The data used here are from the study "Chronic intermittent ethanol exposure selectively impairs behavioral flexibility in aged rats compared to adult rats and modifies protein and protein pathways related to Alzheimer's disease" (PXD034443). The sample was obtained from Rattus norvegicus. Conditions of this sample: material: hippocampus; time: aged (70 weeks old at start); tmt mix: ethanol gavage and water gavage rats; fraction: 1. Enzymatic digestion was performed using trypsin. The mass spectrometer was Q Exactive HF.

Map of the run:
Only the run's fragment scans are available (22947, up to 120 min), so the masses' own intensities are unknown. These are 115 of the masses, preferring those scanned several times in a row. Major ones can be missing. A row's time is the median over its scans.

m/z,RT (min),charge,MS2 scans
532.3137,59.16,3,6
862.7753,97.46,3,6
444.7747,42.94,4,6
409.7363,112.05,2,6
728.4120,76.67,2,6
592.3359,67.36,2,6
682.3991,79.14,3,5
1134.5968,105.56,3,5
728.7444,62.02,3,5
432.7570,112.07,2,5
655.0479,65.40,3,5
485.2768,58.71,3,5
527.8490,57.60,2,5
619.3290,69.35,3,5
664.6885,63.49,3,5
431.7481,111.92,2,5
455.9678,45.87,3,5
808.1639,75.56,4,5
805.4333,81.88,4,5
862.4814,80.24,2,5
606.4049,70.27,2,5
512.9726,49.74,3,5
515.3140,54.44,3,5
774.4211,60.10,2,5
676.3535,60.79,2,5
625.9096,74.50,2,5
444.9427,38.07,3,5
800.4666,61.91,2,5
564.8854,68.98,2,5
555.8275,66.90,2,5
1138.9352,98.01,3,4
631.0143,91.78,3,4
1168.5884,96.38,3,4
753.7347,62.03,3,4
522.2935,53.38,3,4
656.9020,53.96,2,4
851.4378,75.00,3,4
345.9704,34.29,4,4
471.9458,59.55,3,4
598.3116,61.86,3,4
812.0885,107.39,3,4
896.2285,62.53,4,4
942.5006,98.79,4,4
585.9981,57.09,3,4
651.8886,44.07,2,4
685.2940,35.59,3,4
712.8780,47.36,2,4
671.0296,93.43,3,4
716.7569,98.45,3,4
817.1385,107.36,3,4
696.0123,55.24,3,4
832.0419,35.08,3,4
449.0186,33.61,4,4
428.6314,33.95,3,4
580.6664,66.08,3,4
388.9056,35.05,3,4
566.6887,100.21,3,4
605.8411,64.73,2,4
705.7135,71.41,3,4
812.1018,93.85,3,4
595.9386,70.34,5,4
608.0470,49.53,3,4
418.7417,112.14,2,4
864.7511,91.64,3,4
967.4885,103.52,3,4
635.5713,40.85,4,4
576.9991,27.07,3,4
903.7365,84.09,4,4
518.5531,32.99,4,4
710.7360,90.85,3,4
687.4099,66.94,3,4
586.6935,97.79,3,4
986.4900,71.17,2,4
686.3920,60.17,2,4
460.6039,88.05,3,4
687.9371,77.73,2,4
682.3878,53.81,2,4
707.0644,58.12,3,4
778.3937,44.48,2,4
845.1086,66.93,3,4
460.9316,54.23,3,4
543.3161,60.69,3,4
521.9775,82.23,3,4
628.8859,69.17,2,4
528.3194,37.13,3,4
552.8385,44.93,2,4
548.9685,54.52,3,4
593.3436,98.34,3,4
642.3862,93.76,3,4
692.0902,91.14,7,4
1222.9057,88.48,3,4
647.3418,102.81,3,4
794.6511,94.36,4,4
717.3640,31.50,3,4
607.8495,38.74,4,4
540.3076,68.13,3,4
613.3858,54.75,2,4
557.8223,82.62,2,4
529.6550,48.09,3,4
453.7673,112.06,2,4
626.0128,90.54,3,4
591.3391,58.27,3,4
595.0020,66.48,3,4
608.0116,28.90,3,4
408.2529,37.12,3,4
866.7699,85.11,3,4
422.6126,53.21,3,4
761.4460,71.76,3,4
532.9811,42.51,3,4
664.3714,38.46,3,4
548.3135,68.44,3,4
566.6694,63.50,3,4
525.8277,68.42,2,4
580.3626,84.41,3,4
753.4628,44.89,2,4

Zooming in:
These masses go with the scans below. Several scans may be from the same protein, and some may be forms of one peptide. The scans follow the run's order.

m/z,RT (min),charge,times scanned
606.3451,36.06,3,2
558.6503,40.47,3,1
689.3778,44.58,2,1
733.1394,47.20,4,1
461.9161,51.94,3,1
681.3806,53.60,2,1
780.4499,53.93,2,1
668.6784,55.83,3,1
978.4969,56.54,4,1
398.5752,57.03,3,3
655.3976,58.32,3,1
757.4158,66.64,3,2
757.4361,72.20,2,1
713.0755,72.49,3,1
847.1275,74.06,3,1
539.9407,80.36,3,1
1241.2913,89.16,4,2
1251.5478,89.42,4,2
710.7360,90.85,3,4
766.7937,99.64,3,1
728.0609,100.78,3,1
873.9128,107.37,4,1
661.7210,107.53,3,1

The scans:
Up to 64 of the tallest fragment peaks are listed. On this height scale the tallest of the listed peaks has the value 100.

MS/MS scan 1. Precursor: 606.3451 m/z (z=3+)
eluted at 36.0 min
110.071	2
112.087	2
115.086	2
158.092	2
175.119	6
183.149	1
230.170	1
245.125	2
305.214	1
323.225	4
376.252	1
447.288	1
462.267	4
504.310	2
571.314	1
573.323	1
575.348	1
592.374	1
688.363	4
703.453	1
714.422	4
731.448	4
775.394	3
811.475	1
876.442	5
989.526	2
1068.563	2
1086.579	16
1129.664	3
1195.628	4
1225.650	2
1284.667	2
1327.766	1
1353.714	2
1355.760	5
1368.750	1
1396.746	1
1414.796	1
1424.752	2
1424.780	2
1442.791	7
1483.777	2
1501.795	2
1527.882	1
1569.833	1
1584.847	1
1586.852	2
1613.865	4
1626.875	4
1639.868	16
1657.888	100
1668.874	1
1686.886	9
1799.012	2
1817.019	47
Explained peaks: 112.09 (imm. R-NH3) | 158.09 (y1-NH3) | 175.12 (y1) | 245.13 (y2-NH3) | 305.21 (cleaved tag) | 376.25 (b1) | 447.29 (b2) | 462.27 (y4) | 504.31 (b3) | 575.35 (b4) | 688.36 (y6) | 703.45 (a5) | 714.42 (b5-NH3) | 731.45 (b5) | 775.39 (y7) | 811.48 (b6-NH3) | 876.44 (y8) | 989.53 (y9) | 1068.56 (y10-H2O) | 1086.58 (y10) | 1129.66 (b9) | 1225.65 (y11-NH3) | 1327.77 (a11) | 1353.71 (y13-NH3) | 1355.76 (b11) | 1414.80 (a12) | 1424.75 (y14-NH3) | 1424.78 (b12-H2O) | 1442.79 (b12) | 1817.02 (precursor)
Interpretation: [TMTpro]-AAGARPLTSPESLSR [99%]
Protein: Large proline-rich protein BAG6 (Bag6, Q6MG49)

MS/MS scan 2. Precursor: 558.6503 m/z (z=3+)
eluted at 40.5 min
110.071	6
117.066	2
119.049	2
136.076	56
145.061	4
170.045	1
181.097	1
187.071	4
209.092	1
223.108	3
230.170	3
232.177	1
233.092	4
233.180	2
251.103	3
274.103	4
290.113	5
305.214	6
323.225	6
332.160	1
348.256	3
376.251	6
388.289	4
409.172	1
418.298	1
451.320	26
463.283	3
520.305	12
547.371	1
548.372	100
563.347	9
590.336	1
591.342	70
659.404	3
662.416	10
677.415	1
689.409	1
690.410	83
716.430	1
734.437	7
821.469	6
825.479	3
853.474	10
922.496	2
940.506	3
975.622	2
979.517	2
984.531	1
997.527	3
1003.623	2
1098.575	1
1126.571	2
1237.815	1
Explained peaks: 117.07 (int SG-CO) | 136.08 (imm. Y) | 145.06 (int SG) | 187.07 (int GE) | 223.11 (int YS-CO) | 233.09 (int YS-H2O) | 251.10 (int YS) | 274.10 (int SGE) | 305.21 (cleaved tag) | 348.26 (a1) | 376.25 (b1) | 451.32 (y1) | 463.28 (b2) | 520.31 (b3) | 548.37 (y2) | 563.35 (a4) | 591.34 (b4) | 659.40 (y3-H2O) | 662.42 (a5) | 677.42 (y3) | 690.41 (b5) | 716.43 (y4-H2O) | 734.44 (y4) | 821.47 (y5) | 825.48 (a6) | 853.47 (b6) | 922.50 (b7-H2O) | 940.51 (b7) | 979.52 (b8-H2O) | 984.53 (y6) | 997.53 (b8) | 1098.58 (a9) | 1126.57 (b9)
Interpretation: [TMTpro]-ASGAVYSGEPK[TMTpro] [99%]
Protein: Sphingosine-1-phosphate lyase 1 (Sgpl1, Q8CHN6)

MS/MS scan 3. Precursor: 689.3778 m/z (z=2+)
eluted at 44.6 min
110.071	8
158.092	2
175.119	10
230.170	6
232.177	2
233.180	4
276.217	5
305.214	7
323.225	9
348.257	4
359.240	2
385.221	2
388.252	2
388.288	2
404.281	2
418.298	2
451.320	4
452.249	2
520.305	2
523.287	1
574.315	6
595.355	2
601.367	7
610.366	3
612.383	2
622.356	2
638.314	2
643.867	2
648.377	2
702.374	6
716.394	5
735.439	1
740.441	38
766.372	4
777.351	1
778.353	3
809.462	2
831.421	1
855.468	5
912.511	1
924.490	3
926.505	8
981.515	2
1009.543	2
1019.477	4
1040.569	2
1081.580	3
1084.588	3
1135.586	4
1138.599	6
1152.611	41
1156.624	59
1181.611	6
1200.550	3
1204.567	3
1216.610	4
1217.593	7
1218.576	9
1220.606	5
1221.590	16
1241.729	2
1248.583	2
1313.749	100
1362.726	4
Explained peaks: 158.09 (y1-NH3) | 175.12 (y1) | 305.21 (cleaved tag) | 385.22 (y4-NH3) | 452.25 (b1) | 523.29 (b2) | 574.32 (b3-CH4SO) | 595.36 (y6-NH3) | 612.38 (y6) | 638.31 (b3) | 702.37 (b5-CH4SO) | 740.44 (y8) | 766.37 (b5) | 855.47 (y9) | 912.51 (b7-CH4SO) | 926.51 (y10) | 1040.57 (b9-CH4SO)
Interpretation: [TMTpro]-M[Oxidation]ADGAPLAGVR [99%]
Protein: Synaptic vesicle glycoprotein 2A (Sv2a, Q02563)

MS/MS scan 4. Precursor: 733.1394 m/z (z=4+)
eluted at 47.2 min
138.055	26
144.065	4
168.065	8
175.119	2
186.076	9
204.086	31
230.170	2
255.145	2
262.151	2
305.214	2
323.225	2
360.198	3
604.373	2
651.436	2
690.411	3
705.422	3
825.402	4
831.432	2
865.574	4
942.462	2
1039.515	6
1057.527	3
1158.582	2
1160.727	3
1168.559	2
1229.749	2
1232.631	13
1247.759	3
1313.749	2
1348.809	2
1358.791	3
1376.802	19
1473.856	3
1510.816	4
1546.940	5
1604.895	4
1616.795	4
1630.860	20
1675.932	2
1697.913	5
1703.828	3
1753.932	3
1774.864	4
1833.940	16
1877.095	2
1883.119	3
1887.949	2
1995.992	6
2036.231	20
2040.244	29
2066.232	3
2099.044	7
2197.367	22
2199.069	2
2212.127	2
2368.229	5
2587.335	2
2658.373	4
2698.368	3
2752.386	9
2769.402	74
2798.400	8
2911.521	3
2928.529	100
Explained peaks: 175.12 (y1) | 255.15 (y2-NH3) | 305.21 (cleaved tag) | 825.40 (y8) | 1158.58 (y11-NH3) | 1232.63 (y12) | 1313.75 (b10) | 1616.80 (y16) | 1697.91 (b14) | 1703.83 (y17) | 1774.86 (y18) | 1887.95 (y19) | 2099.04 (y21) | 2212.13 (y22) | 2368.23 (y23) | 2587.34 (b23) | 2658.37 (b24)
Interpretation: [TMTpro]-AADRLPNLASPSAEGPPRPC[Carbamidomethyl]PGAAPR [90%]
Protein: Target of myb1 homolog (Chicken) (Tom1, Q5XI21)

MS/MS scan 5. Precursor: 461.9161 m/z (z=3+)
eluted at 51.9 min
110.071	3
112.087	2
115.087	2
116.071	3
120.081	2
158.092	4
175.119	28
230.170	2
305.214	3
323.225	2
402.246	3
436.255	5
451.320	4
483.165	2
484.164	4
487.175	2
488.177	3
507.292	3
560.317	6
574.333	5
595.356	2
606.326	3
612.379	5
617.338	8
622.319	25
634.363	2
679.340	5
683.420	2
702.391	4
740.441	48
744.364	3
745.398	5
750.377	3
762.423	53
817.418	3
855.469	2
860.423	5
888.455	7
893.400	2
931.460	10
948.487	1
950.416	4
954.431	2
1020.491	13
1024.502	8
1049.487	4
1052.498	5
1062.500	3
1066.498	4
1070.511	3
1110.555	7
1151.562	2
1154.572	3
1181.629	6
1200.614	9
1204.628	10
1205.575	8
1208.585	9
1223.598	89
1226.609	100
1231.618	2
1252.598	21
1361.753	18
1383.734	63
Explained peaks: none made
Interpretation: unidentified

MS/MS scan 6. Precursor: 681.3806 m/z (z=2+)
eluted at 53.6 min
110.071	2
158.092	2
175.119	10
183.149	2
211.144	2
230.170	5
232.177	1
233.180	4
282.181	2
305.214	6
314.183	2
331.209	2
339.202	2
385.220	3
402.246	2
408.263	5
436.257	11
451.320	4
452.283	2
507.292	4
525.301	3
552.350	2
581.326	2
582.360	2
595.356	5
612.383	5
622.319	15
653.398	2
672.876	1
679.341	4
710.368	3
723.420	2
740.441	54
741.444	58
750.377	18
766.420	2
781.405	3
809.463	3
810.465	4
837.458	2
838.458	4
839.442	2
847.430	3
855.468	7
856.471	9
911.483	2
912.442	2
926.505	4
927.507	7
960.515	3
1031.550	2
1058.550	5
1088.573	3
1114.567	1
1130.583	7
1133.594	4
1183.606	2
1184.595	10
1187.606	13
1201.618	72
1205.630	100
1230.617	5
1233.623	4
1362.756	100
Relative to scan 3, the neutral mass is about 15.99 Da lighter. Shared peaks include that scan's y1, y6, y8, y9 and y10. Shifted by that mass: that scan's b1 to 436.26, b2 to 507.29, b3 to 622.32, b5 to 750.38.
Explained peaks: 158.09 (y1-NH3) | 175.12 (y1) | 282.18 (int APL) | 305.21 (cleaved tag) | 314.18 (y3-NH3) | 331.21 (y3) | 339.20 (int GAPL) | 385.22 (y4-NH3) | 402.25 (y4) | 408.26 (a1) | 436.26 (b1) | 507.29 (b2) | 595.36 (y6-NH3) | 612.38 (y6) | 622.32 (b3) | 679.34 (b4) | 723.42 (y8-NH3) | 740.44 (y8) | 750.38 (b5) | 837.46 (y9-H2O) | 847.43 (b6) | 855.47 (y9) | 926.51 (y10) | 960.52 (b7) | 1031.55 (b8) | 1088.57 (b9)
Interpretation: [TMTpro]-MADGAPLAGVR [99%]
Protein: Synaptic vesicle glycoprotein 2A (Sv2a, Q02563)

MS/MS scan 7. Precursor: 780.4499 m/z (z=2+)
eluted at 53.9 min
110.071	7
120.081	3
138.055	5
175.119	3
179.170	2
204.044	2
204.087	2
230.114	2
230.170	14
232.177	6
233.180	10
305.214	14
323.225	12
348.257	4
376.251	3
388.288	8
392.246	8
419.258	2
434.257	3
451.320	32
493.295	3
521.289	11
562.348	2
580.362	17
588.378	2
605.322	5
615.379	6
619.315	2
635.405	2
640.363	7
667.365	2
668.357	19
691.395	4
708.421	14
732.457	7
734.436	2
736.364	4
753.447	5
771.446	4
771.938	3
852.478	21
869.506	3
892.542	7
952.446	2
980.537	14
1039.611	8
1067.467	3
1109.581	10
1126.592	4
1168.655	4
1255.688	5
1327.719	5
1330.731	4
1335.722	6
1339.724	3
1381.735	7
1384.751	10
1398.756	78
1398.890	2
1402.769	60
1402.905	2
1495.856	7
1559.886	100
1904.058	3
Explained peaks: 120.08 (imm. F) | 305.21 (cleaved tag) | 392.25 (b1) | 451.32 (y1) | 493.30 (a2) | 521.29 (b2) | 562.35 (y2-H2O) | 580.36 (y2) | 640.36 (a3) | 668.36 (b3) | 691.40 (y3-NH3) | 708.42 (y3) | 771.45 (precursor-H2O^2+) | 771.94 (precursor-NH3^2+) | 852.48 (b5) | 892.54 (y5) | 980.54 (b6) | 1039.61 (y6) | 1109.58 (b7) | 1168.66 (y7) | 1559.89 (precursor)
Interpretation: [TMTpro]-SEFLAQEK[TMTpro] [99%]
Protein: Synaptic vesicle glycoprotein 2A (Sv2a, Q02563)

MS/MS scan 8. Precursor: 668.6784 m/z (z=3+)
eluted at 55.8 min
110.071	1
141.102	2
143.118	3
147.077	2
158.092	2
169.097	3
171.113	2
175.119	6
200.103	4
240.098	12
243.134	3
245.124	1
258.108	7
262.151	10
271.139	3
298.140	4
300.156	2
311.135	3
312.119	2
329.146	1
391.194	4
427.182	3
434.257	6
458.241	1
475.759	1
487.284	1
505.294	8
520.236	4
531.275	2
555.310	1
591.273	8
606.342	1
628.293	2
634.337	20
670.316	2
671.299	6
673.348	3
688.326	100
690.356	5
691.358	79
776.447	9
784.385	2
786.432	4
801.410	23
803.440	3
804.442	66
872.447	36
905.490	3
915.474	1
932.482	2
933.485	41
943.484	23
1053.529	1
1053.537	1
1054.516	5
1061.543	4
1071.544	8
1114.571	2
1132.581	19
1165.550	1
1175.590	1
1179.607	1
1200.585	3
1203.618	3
Explained peaks: 141.10 (int PA-CO) | 143.12 (int GL-CO) | 158.09 (y1-NH3) | 169.10 (int PA) | 171.11 (int GL) | 175.12 (y1) | 200.10 (int QA) | 240.10 (int EQ-H2O) | 243.13 (int LE) | 245.12 (y2-NH3) | 258.11 (int EQ) | 262.15 (y2) | 271.14 (int QAA) | 298.14 (int PAE) | 300.16 (int EGL) | 311.14 (int EQA-H2O) | 329.15 (int EQA) | 391.19 (y3) | 427.18 (int PAEE) | 434.26 (b1) | 487.28 (b2-H2O) | 505.29 (b2) | 520.24 (y4) | 591.27 (y5) | 606.34 (a3) | 634.34 (b3) | 670.32 (y6-H2O) | 671.30 (y6-NH3) | 673.35 (b4-H2O) | 688.33 (y6) | 691.36 (b4) | 776.45 (a5) | 784.39 (y7-NH3) | 786.43 (b5-H2O) | 801.41 (y7) | 804.44 (b5) | 872.45 (y8) | 905.49 (a6) | 915.47 (b6-H2O) | 933.49 (b6) | 943.48 (y9) | 1053.53 (y10-H2O) | 1054.52 (y10-NH3) | 1061.54 (b7) | 1071.54 (y10) | 1114.57 (b8-H2O) | 1132.58 (b8) | 1200.59 (y11) | 1203.62 (b9)
Interpretation: [TMTpro]-EAEGLEQAALPAEESR [99%]
Protein: Thioredoxin-related transmembrane protein 4 (Tmx4, G3V912)

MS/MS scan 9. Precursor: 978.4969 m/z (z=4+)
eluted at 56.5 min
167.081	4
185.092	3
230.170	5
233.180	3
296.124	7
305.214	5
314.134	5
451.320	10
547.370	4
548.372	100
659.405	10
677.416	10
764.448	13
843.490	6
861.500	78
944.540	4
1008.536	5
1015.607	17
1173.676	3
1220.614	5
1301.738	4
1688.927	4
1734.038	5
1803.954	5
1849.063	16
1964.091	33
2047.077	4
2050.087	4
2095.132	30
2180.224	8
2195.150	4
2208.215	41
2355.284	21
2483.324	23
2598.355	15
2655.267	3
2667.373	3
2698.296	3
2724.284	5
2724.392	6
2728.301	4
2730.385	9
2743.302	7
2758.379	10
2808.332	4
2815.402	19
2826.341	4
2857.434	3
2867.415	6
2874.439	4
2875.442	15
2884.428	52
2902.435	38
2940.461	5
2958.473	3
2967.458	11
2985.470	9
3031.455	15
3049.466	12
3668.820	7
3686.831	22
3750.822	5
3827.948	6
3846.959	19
Explained peaks: 167.08 (int PS-H2O) | 185.09 (int PS) | 296.12 (int PSE-H2O) | 305.21 (cleaved tag) | 314.13 (int PSE) | 451.32 (y1) | 548.37 (y2) | 659.41 (y3-H2O) | 677.42 (y3) | 764.45 (y4) | 843.49 (y5-H2O) | 861.50 (y5) | 944.54 (y6-CH4SO) | 1008.54 (y6) | 1015.61 (b3) | 1173.68 (b5) | 1301.74 (b6) | 1734.04 (b7) | 1849.06 (b8) | 1964.09 (b9) | 2095.13 (b10) | 2180.22 (a11) | 2208.22 (b11) | 2355.28 (b12)
Interpretation: [TMTpro]-YK[TMTpro]DSAQK[TMTpro]DDMIFEDC[Carbamidomethyl]GSM[Oxidation]PSEPK[TMTpro] [99%]
Protein: Sodium/potassium-transporting ATPase subunit beta-1 (Atp1b1, P07340)

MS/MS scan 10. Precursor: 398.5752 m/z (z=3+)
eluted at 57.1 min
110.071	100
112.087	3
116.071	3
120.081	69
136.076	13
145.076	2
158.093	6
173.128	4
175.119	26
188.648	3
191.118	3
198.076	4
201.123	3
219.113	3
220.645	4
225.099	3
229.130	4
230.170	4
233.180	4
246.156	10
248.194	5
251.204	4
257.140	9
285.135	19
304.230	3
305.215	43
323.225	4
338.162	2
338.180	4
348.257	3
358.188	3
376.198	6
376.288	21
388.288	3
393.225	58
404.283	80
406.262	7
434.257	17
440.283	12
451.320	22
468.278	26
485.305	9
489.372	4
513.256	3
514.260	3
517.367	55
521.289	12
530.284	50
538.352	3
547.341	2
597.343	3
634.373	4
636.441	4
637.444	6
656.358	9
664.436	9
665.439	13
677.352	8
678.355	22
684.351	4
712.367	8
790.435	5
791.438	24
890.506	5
Explained peaks: 110.07 (imm. H) | 112.09 (imm. R-NH3) | 120.08 (imm. F) | 158.09 (y1-NH3) | 175.12 (y1) | 191.12 (int FA-CO) | 219.11 (int FA) | 229.13 (y2-NH3) | 246.16 (y2) | 257.14 (int FH-CO) | 285.14 (int FH) | 305.22 (cleaved tag) | 376.20 (y3-NH3) | 376.29 (a1) | 393.23 (y3) | 404.28 (b1) | 489.37 (a2) | 513.26 (y4-NH3) | 517.37 (b2) | 530.28 (y4) | 636.44 (a3) | 664.44 (b3) | 677.35 (y5) | 790.44 (y6)
Interpretation: [TMTpro]-VLFHFAR [99%]
Protein: Golgi associated, gamma adaptin ear containing, ARF binding protein 1 (Gga1, A0A8I6GLY6)

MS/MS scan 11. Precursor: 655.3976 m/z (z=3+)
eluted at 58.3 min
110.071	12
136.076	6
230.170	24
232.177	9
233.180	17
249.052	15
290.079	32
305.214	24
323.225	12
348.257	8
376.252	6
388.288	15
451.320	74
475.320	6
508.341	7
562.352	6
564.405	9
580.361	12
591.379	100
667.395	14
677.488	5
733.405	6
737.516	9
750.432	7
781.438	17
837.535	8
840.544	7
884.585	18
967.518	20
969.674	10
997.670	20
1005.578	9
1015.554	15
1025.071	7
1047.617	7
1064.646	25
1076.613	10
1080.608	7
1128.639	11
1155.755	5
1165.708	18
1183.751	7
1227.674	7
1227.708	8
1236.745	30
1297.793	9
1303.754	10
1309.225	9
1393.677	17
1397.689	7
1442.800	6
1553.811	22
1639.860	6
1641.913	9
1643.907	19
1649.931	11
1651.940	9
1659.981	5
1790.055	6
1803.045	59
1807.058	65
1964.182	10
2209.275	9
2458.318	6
Explained peaks: 305.21 (cleaved tag) | 451.32 (y1) | 562.35 (y2-H2O) | 580.36 (y2) | 667.40 (y3) | 737.52 (b1) | 781.44 (y4) | 884.59 (b2) | 967.52 (y5) | 969.67 (a3) | 997.67 (b3) | 1080.61 (y6) | 1155.76 (a4) | 1183.75 (b4) | 1227.67 (y7) | 1297.79 (b5) | 1964.18 (precursor)
Interpretation: [TMTpro]-K[TMTpro]FIWNSEK[TMTpro] [99%]
Protein: Sodium/potassium-transporting ATPase subunit beta-1 (Atp1b1, P07340)

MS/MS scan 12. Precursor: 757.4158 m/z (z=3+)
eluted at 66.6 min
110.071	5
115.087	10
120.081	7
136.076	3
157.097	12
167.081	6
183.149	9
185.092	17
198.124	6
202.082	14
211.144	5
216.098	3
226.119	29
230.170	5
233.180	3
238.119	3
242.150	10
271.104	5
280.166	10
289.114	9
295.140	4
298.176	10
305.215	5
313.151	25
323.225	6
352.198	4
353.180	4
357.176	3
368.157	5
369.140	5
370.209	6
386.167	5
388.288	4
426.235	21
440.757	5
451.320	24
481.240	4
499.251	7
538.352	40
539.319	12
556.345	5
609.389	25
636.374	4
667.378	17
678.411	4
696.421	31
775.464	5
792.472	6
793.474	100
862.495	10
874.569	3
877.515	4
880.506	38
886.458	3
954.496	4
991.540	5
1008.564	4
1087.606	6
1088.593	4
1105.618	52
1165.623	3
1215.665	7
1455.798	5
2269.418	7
Explained peaks: 157.10 (int SP-CO) | 167.08 (int SP-H2O) | 183.15 (int PL-CO) | 185.09 (int SP) | 198.12 (int QP-CO) | 202.08 (b2) | 211.14 (int PL) | 216.10 (int QS) | 226.12 (int QP) | 242.15 (int IQ) | 271.10 (b3-H2O) | 280.17 (int SPL-H2O) | 289.11 (b3) | 295.14 (int PQS-H2O) | 298.18 (int SPL) | 305.22 (cleaved tag) | 313.15 (int PQS) | 368.16 (b4-H2O) | 369.14 (b4-NH3) | 370.21 (int QLQ) | 386.17 (b4) | 426.24 (int PSIQ) | 440.76 (y6^2+) | 451.32 (y1) | 481.24 (b5-H2O) | 499.25 (b5) | 538.35 (y2) | 539.32 (int PSIQL) | 609.39 (y3) | 636.37 (int PLPSIQ) | 667.38 (int PSIQLQ) | 678.41 (y4-H2O) | 696.42 (y4) | 775.46 (y5-H2O) | 793.47 (y5) | 862.50 (y6-H2O) | 880.51 (y6) | 991.54 (y7-NH3) | 1008.56 (y7) | 1087.61 (y8-H2O) | 1088.59 (y8-NH3) | 1105.62 (y8) | 1165.62 (b11) | 1215.67 (y9-H2O)
Interpretation: SNSPLPSIQLQPQSPSASK[TMTpro] [99%]
Protein: Protocadherin 1 (Pcdh1, A0A8I5XVV3)

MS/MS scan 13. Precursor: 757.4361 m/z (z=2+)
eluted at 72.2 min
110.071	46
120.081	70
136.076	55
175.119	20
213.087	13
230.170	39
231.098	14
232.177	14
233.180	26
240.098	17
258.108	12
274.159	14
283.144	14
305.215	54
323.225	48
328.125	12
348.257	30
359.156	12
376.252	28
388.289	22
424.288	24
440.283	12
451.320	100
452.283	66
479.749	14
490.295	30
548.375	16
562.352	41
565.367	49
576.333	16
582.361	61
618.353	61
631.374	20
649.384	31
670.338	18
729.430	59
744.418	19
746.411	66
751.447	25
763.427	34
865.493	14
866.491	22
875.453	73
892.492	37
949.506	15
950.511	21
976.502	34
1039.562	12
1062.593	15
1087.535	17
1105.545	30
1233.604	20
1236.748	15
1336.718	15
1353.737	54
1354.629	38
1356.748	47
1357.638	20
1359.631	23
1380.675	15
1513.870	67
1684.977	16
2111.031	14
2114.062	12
Explained peaks: 120.08 (imm. F) | 305.22 (cleaved tag) | 424.29 (a1) | 451.32 (y1) | 452.28 (b1) | 562.35 (y2) | 565.37 (b2) | 631.37 (y3-H2O) | 649.38 (y3) | 751.45 (b3) | 763.43 (y4) | 865.49 (b4) | 949.51 (y5) | 1062.59 (y6) | 1513.87 (precursor)
Interpretation: [TMTpro]-FIWNSE[Dehydrated]K[TMTpro] [70%] / [TMTpro]-FIWNS[Dehydrated]EK[TMTpro] [20%]
These differ only in where the modification sits.
Protein: Sodium/potassium-transporting ATPase subunit beta-1 (Atp1b1, P07340)

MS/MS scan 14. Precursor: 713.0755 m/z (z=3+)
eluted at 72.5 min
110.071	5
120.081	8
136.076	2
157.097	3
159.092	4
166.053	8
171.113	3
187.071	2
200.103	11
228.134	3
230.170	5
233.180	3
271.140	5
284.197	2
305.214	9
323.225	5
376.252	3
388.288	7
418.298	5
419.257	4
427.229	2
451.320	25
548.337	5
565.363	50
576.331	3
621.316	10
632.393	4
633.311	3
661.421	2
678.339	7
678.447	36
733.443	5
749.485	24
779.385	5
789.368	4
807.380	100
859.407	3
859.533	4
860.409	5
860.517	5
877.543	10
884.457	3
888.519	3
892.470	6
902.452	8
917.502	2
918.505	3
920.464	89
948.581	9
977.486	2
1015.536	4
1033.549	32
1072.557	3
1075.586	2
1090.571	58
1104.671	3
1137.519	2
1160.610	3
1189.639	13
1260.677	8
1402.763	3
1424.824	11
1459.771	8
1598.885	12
Explained peaks: 157.10 (int GV) | 171.11 (int IG) | 187.07 (int GE) | 200.10 (int AQ) | 228.13 (int IN) | 271.14 (int AQA) | 284.20 (int IIG) | 305.21 (cleaved tag) | 419.26 (b1) | 427.23 (int QAIN) | 451.32 (y1) | 548.34 (y2-NH3) | 565.36 (y2) | 621.32 (b3) | 661.42 (y3-NH3) | 678.34 (b4) | 678.45 (y3) | 749.49 (y4) | 779.39 (a5) | 789.37 (b5-H2O) | 807.38 (b5) | 860.52 (y5-NH3) | 877.54 (y5) | 892.47 (a6) | 902.45 (b6-H2O) | 920.46 (b6) | 948.58 (y6) | 1015.54 (b7-H2O) | 1033.55 (b7) | 1072.56 (b8-H2O) | 1090.57 (b8) | 1104.67 (y8) | 1189.64 (b9) | 1260.68 (b10) | 1459.77 (b12)
Interpretation: [TMTpro]-NSDGEIIGVAQAINK[TMTpro] [99%]
Protein: Dual 3',5'-cyclic-AMP and -GMP phosphodiesterase 11A (Pde11a, Q8VID6)

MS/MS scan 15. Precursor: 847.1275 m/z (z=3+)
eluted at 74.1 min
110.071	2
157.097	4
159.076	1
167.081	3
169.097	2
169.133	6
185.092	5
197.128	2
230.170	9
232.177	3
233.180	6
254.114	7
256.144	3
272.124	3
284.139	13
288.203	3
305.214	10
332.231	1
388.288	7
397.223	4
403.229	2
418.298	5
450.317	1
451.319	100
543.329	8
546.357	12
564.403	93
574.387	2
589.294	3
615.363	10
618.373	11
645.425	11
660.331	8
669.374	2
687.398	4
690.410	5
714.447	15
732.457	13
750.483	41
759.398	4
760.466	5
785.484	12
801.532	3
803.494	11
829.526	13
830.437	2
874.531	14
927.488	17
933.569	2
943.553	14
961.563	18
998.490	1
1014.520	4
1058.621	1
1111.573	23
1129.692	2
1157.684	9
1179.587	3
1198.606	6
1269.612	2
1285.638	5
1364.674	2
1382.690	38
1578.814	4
Explained peaks: 254.11 (int PSS-H2O) | 272.12 (int PSS) | 288.20 (y2) | 305.21 (cleaved tag) | 403.23 (y3) | 418.30 (b1) | 546.36 (b2) | 589.29 (y5) | 645.43 (b3) | 660.33 (y6) | 714.45 (b4-H2O) | 732.46 (b4) | 759.40 (y7) | 785.48 (b5-H2O) | 803.49 (b5) | 830.44 (y8) | 874.53 (b6) | 927.49 (y9) | 933.57 (a7) | 943.55 (b7-H2O) | 961.56 (b7) | 1014.52 (y10) | 1058.62 (b8) | 1111.57 (y11) | 1129.69 (a9) | 1157.68 (b9) | 1198.61 (y12) | 1285.64 (y13) | 1364.67 (y14-H2O) | 1382.69 (y14) | 1578.81 (y16)
Interpretation: [TMTpro]-LQVSAASPVPSSPSPAVAGEDRL [99%]
Protein: Dual 3',5'-cyclic-AMP and -GMP phosphodiesterase 11A (Pde11a, Q8VID6)

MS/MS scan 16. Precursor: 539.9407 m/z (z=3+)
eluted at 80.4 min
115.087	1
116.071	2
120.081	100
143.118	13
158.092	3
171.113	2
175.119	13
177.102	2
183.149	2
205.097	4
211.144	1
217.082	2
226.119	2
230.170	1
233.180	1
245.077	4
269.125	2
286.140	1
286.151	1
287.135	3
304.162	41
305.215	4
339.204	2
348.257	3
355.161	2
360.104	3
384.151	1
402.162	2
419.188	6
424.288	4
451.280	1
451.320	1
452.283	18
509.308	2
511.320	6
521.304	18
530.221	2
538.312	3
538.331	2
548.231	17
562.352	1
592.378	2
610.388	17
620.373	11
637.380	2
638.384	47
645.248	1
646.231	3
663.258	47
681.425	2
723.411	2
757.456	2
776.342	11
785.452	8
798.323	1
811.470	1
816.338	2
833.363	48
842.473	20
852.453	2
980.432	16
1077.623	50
Explained peaks: 120.08 (imm. F) | 143.12 (int GI-CO) | 158.09 (y1-NH3) | 171.11 (int GI) | 175.12 (y1) | 177.10 (int FG-CO) | 205.10 (int FG) | 217.08 (int DE-CO) | 245.08 (int DE) | 286.14 (int GID) | 286.15 (y2-H2O) | 287.14 (y2-NH3) | 304.16 (y2) | 305.22 (cleaved tag) | 360.10 (int DED) | 402.16 (y3-NH3) | 419.19 (y3) | 424.29 (a1) | 452.28 (b1) | 511.32 (a2) | 521.30 (b2-H2O) | 530.22 (y4-H2O) | 548.23 (y4) | 610.39 (a3) | 620.37 (b3-H2O) | 638.38 (b3) | 645.25 (y5-H2O) | 646.23 (y5-NH3) | 663.26 (y5) | 757.46 (a4) | 776.34 (y6) | 785.45 (b4) | 816.34 (y7-NH3) | 833.36 (y7) | 842.47 (b5) | 980.43 (y8)
Interpretation: [TMTpro]-FSVFGIDEDER [99%]
Protein: Synaptotagmin-12 (Syt12, P97610)

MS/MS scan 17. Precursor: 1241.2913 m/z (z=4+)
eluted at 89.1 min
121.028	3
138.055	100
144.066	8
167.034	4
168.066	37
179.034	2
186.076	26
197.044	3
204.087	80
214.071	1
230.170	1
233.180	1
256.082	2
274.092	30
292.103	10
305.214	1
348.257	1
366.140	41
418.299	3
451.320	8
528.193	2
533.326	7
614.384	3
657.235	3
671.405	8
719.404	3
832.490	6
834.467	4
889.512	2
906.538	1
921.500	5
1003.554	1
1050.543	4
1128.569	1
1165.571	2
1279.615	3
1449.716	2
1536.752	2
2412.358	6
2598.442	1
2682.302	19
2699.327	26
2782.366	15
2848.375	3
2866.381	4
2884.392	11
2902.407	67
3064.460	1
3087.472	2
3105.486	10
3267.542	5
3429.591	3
Explained peaks: 138.06 (ox HexNAc fragment) | 144.07 (ox HexNAc fragment) | 168.07 (ox HexNAc-2H2O) | 186.08 (ox HexNAc-H2O) | 204.09 (ox HexNAc) | 274.09 (ox NeuAc-H2O) | 292.10 (ox NeuAc) | 305.21 (cleaved tag) | 366.14 (ox HexHexNAc) | 418.30 (b1) | 451.32 (y1) | 528.19 (ox Hex2HexNAc) | 533.33 (b2) | 614.38 (y2) | 657.24 (ox HexHexNAcNeuAc) | 671.41 (y3) | 719.40 (b3) | 832.49 (b4) | 834.47 (y4) | 889.51 (b5) | 921.50 (y5) | 1003.55 (b6) | 1050.54 (y6) | 1165.57 (y7) | 1279.62 (y8) | 1449.72 (y10) | 1536.75 (y11) | 2699.33 (Y0) | 2902.41 (Y1) | 3105.49 (Y2) | 3267.54 (Y3) | 3429.59 (Y4)
Interpretation: [TMTpro]-LDWLGNC[Carbamidomethyl]SGLNDESYGYK[TMTpro] carrying about 2263 Da of N-glycan of unsettled composition [90%]
Protein: Sodium/potassium-transporting ATPase subunit beta-1 (Atp1b1, P07340)

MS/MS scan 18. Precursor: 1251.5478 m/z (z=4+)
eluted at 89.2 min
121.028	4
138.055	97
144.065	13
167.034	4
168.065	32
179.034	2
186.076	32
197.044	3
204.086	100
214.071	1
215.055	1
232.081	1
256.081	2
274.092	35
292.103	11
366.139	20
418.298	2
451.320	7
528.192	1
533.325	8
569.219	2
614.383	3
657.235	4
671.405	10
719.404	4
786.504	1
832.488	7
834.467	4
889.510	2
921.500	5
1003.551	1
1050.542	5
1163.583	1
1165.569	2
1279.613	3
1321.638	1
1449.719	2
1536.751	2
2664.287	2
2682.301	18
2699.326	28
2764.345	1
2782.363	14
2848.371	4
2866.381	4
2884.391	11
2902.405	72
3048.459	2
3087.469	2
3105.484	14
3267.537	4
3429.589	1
Explained peaks: 138.06 (ox HexNAc fragment) | 144.07 (ox HexNAc fragment) | 168.07 (ox HexNAc-2H2O) | 186.08 (ox HexNAc-H2O) | 204.09 (ox HexNAc) | 274.09 (ox NeuAc-H2O) | 292.10 (ox NeuAc) | 366.14 (ox HexHexNAc) | 418.30 (b1) | 451.32 (y1) | 528.19 (ox Hex2HexNAc) | 533.33 (b2) | 614.38 (y2) | 657.24 (ox HexHexNAcNeuAc) | 671.41 (y3) | 719.40 (b3) | 832.49 (b4) | 834.47 (y4) | 889.51 (b5) | 921.50 (y5) | 1003.55 (b6) | 1050.54 (y6) | 1163.58 (b7) | 1165.57 (y7) | 1279.61 (y8) | 1449.72 (y10) | 1536.75 (y11) | 2699.33 (Y0) | 2902.41 (Y1) | 3048.46 (Y1+Fuc) | 3105.48 (Y2) | 3267.54 (Y3) | 3429.59 (Y4)
Interpretation: [TMTpro]-LDWLGN[Glycan:HexNAc6Hex4Fuc1NeuAc1]C[Carbamidomethyl]SGLNDESYGYK[TMTpro] [90%]
Protein: Sodium/potassium-transporting ATPase subunit beta-1 (Atp1b1, P07340)

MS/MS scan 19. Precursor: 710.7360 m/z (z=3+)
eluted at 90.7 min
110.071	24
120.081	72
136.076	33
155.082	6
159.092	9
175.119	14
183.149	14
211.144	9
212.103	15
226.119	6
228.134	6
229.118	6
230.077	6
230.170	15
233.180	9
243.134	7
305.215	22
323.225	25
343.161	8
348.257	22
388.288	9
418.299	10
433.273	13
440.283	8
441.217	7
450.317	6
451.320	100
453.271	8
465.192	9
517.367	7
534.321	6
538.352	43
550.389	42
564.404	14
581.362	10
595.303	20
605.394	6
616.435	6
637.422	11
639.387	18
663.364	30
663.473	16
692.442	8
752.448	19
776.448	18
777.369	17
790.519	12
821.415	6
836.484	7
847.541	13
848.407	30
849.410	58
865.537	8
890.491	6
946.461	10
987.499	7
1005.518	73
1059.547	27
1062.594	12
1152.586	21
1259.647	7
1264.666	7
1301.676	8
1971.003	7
Explained peaks: 120.08 (imm. F) | 305.22 (cleaved tag) | 343.16 (int LND) | 433.27 (b1) | 451.32 (y1) | 534.32 (b2) | 538.35 (y2) | 637.42 (y3) | 663.36 (b3) | 752.45 (y4) | 776.45 (b4) | 865.54 (y5) | 890.49 (b5) | 987.50 (b6-H2O) | 1005.52 (b6) | 1152.59 (b7)
Interpretation: [TMTpro]-QTELNDFLLDVSK[TMTpro] [99%]
Protein: cAMP and cAMP-inhibited cGMP 3',5'-cyclic phosphodiesterase 10A (Pde10a, Q9QYJ6)

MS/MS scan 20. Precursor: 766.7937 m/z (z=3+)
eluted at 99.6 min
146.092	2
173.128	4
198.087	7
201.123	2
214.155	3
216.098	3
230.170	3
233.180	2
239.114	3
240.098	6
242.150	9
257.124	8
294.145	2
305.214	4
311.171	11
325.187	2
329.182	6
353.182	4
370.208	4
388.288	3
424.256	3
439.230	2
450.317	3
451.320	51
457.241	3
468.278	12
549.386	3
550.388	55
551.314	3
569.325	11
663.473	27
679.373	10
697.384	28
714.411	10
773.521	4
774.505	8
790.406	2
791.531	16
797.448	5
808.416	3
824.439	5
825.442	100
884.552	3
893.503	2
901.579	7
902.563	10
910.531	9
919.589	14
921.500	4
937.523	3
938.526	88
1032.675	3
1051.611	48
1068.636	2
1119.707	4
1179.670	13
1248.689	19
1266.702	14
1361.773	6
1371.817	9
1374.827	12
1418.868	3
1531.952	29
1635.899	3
Explained peaks: 173.13 (int SI-CO) | 198.09 (int QS-H2O) | 201.12 (int SI) | 214.16 (int QI-CO) | 216.10 (int QS) | 242.15 (int QI) | 257.12 (int QQ) | 305.21 (cleaved tag) | 311.17 (int IQS-H2O) | 329.18 (int IQS) | 370.21 (int QQI) | 451.32 (y1) | 457.24 (int QSIQ) | 468.28 (b1) | 550.39 (y2) | 551.31 (b2-H2O) | 569.33 (b2) | 663.47 (y3) | 679.37 (b3-H2O) | 697.38 (b3) | 773.52 (y4-H2O) | 774.51 (y4-NH3) | 791.53 (y4) | 797.45 (a4) | 808.42 (b4-NH3) | 825.44 (b4) | 902.56 (y5-NH3) | 910.53 (a5) | 919.59 (y5) | 921.50 (b5-NH3) | 938.53 (b5) | 1032.68 (y6) | 1051.61 (b6) | 1119.71 (y7) | 1179.67 (b7) | 1248.69 (b8-H2O) | 1266.70 (b8) | 1361.77 (b9-H2O) | 1635.90 (b11)
Interpretation: [TMTpro]-YTQQIIQSIQQLVK[TMTpro] [99%]
Protein: Polyribonucleotide nucleotidyltransferase 1, mitochondrial (Pnpt1, G3V6G7)

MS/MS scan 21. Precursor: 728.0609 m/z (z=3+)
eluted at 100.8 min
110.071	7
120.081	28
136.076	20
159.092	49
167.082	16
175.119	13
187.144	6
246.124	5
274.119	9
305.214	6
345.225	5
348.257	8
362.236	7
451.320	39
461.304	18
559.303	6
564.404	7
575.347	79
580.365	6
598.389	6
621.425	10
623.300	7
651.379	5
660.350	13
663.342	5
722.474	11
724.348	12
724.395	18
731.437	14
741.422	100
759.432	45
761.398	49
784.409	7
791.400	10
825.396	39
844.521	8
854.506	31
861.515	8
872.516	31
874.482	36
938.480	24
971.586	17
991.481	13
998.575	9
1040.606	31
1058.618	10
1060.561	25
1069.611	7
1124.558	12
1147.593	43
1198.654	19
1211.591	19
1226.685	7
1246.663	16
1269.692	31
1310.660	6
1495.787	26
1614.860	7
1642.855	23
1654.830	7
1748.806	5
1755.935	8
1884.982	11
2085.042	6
Explained peaks: 159.09 (imm. W) | 175.12 (y1) | 246.12 (int SW-CO) | 274.12 (int SW) | 305.21 (cleaved tag) | 345.23 (y3) | 362.24 (b1) | 461.30 (b2) | 559.30 (y5-CH4SO) | 575.35 (b3) | 623.30 (y5) | 660.35 (y6-CH4SO) | 724.35 (y6) | 731.44 (a5) | 741.42 (b5-H2O) | 759.43 (b5) | 761.40 (y7-CH4SO) | 825.40 (y7) | 844.52 (a6) | 854.51 (b6-H2O) | 872.52 (b6) | 874.48 (y8-CH4SO) | 938.48 (y8) | 971.59 (b7) | 1040.61 (b8-H2O) | 1058.62 (b8) | 1060.56 (y9-CH4SO) | 1124.56 (y9) | 1147.59 (y10-CH4SO) | 1211.59 (y10) | 1226.69 (b9-H2O) | 1246.66 (y11-CH4SO) | 1310.66 (y11)
Interpretation: [TMTpro]-GVNPSLVSWLTTMM[Oxidation]GLR [55%] / [TMTpro]-GVNPSLVSWLTTM[Oxidation]MGLR [40%]
These differ only in where the modification sits.
Protein: Large proline-rich protein BAG6 (Bag6, Q6MG49)

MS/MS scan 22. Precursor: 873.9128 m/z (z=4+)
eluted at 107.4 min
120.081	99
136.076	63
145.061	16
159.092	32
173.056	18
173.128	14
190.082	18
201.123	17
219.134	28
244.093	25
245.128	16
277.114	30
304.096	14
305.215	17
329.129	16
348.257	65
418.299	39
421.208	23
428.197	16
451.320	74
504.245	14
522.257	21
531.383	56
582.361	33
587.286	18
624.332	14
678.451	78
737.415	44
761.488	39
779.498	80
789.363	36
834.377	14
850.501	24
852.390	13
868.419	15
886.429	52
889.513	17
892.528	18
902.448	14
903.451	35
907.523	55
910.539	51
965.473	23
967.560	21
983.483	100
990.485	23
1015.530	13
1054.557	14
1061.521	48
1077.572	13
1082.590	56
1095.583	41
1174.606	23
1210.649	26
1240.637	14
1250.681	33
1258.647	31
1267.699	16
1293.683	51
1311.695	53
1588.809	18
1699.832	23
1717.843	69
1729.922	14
Explained peaks: 120.08 (imm. F) | 136.08 (imm. Y) | 145.06 (int GS) | 159.09 (imm. W) | 173.06 (int GD) | 201.12 (y2-H2O) | 219.13 (y2) | 244.09 (int DQ) | 245.13 (int FP) | 304.10 (int MGD) | 305.22 (cleaved tag) | 418.30 (b1) | 421.21 (int PPPE) | 522.26 (int PPPET) | 531.38 (b2) | 678.45 (b3) | 761.49 (b4-H2O) | 779.50 (b4) | 868.42 (y8-H2O) | 886.43 (y8) | 892.53 (b5-H2O) | 910.54 (b5) | 965.47 (y9-H2O) | 967.56 (b6) | 983.48 (y9) | 1082.59 (b7) | 1210.65 (b8) | 1293.68 (b9-H2O) | 1311.70 (b9) | 1588.81 (b11) | 1699.83 (b12-H2O) | 1717.84 (b12)
Interpretation: [TMTpro]-LIFTMGDQTYNEMGDVDQFPPPETWGSL [99%]
Protein: Golgi associated, gamma adaptin ear containing, ARF binding protein 1 (Gga1, A0A8I6GLY6)

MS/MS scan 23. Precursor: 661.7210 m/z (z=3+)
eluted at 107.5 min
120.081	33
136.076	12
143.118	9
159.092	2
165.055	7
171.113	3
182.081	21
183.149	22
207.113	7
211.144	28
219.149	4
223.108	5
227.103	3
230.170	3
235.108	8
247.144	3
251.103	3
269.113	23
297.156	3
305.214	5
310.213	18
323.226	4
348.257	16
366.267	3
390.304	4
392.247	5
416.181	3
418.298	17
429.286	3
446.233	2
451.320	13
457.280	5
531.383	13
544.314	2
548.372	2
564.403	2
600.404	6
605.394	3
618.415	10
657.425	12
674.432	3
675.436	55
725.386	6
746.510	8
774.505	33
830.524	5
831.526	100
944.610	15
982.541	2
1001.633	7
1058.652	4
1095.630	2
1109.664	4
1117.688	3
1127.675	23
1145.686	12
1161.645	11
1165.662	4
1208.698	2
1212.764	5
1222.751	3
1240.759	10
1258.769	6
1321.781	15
Explained peaks: 120.08 (imm. F) | 136.08 (imm. Y) | 143.12 (int GI-CO) | 171.11 (int GI) | 182.08 (y1) | 183.15 (int IP-CO) | 207.11 (int FS-CO) | 211.14 (int IP) | 219.15 (int VF-CO) | 235.11 (int FS) | 247.14 (int VF) | 251.10 (y2-H2O) | 269.11 (y2) | 305.21 (cleaved tag) | 310.21 (int PIV) | 390.30 (a1) | 416.18 (y3) | 418.30 (b1) | 457.28 (int PIVF) | 531.38 (b2) | 544.31 (int PIVFS) | 600.40 (b3-H2O) | 618.42 (b3) | 657.43 (b4-H2O) | 675.44 (b4) | 725.39 (y6) | 746.51 (a5) | 774.51 (b5) | 831.53 (b6) | 944.61 (b7) | 1001.63 (b8) | 1058.65 (b9) | 1117.69 (a10) | 1127.68 (b10-H2O) | 1145.69 (b10) | 1240.76 (b11-H2O) | 1258.77 (b11)
Interpretation: [TMTpro]-LLSGVGIGGSIPIVFSY [99%]
Protein: Synaptic vesicle glycoprotein 2A (Sv2a, Q02563)

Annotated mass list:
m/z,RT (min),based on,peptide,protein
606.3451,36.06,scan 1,[TMTpro]-AAGARPLTSPESLSR,Bag6
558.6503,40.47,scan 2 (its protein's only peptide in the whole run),[TMTpro]-ASGAVYSGEPK[TMTpro],Sgpl1 (rests on one peptide)
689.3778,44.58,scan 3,[TMTpro]-M[Oxidation]ADGAPLAGVR,Sv2a
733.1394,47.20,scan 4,[TMTpro]-AADRLPNLASPSAEGPPRPC[Carbamidomethyl]PGAAPR,Tom1
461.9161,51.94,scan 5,unassigned,-
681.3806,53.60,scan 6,[TMTpro]-MADGAPLAGVR,Sv2a
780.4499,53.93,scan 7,[TMTpro]-SEFLAQEK[TMTpro],Sv2a
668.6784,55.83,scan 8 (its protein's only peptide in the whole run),[TMTpro]-EAEGLEQAALPAEESR,Tmx4 (rests on one peptide)
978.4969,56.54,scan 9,[TMTpro]-YK[TMTpro]DSAQK[TMTpro]DDMIFEDC[Carbamidomethyl]GSM[Oxidation]PSEPK[TMTpro],Atp1b1
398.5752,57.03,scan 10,[TMTpro]-VLFHFAR,Gga1
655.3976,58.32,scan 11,[TMTpro]-K[TMTpro]FIWNSEK[TMTpro],Atp1b1
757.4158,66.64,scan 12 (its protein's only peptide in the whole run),SNSPLPSIQLQPQSPSASK[TMTpro],Pcdh1 (rests on one peptide)
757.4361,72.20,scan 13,[TMTpro]-FIWNSE[Dehydrated]K[TMTpro] (site uncertain),Atp1b1
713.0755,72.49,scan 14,[TMTpro]-NSDGEIIGVAQAINK[TMTpro],Pde11a
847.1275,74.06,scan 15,[TMTpro]-LQVSAASPVPSSPSPAVAGEDRL,Pde11a
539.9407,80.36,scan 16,[TMTpro]-FSVFGIDEDER,Syt12
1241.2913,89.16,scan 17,[TMTpro]-LDWLGNC[Carbamidomethyl]SGLNDESYGYK[TMTpro] carrying about 2263 Da of N-glycan of unsettled composition,Atp1b1
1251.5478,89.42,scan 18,[TMTpro]-LDWLGN[Glycan:HexNAc6Hex4Fuc1NeuAc1]C[Carbamidomethyl]SGLNDESYGYK[TMTpro],Atp1b1
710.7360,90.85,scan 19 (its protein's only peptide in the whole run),[TMTpro]-QTELNDFLLDVSK[TMTpro],Pde10a (rests on one peptide)
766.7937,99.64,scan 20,[TMTpro]-YTQQIIQSIQQLVK[TMTpro],Pnpt1
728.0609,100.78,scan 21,[TMTpro]-GVNPSLVSWLTTMM[Oxidation]GLR (site uncertain),Bag6
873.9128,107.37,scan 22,[TMTpro]-LIFTMGDQTYNEMGDVDQFPPPETWGSL,Gga1
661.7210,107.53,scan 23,[TMTpro]-LLSGVGIGGSIPIVFSY,Sv2a

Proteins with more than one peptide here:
- Scans 1 and 21: 2 peptides of Large proline-rich protein BAG6 (Bag6, Q6MG49). These scans cover residues 919-935 and 1087-1101 of its 1146 residues.
- Scans 3, 6, 7 and 23: 3 peptides of Synaptic vesicle glycoprotein 2A (Sv2a, Q02563). These scans cover residues 113-123, 263-279 and 281-288 of its 742 residues.
- Scans 9, 11, 13, 17 and 18: 4 peptides of Sodium/potassium-transporting ATPase subunit beta-1 (Atp1b1, P07340). These scans cover residues 14-21, 112-134 and 153-170 of its 304 residues.
- Scans 10 and 22: 2 peptides of Golgi associated, gamma adaptin ear containing, ARF binding protein 1 (Gga1, A0A8I6GLY6). These scans cover residues 521-527 and 608-635 of its 635 residues.
- Scans 14 and 15: 2 peptides of Dual 3',5'-cyclic-AMP and -GMP phosphodiesterase 11A (Pde11a, Q8VID6). These scans cover residues 330-344 and 913-935 of its 935 residues.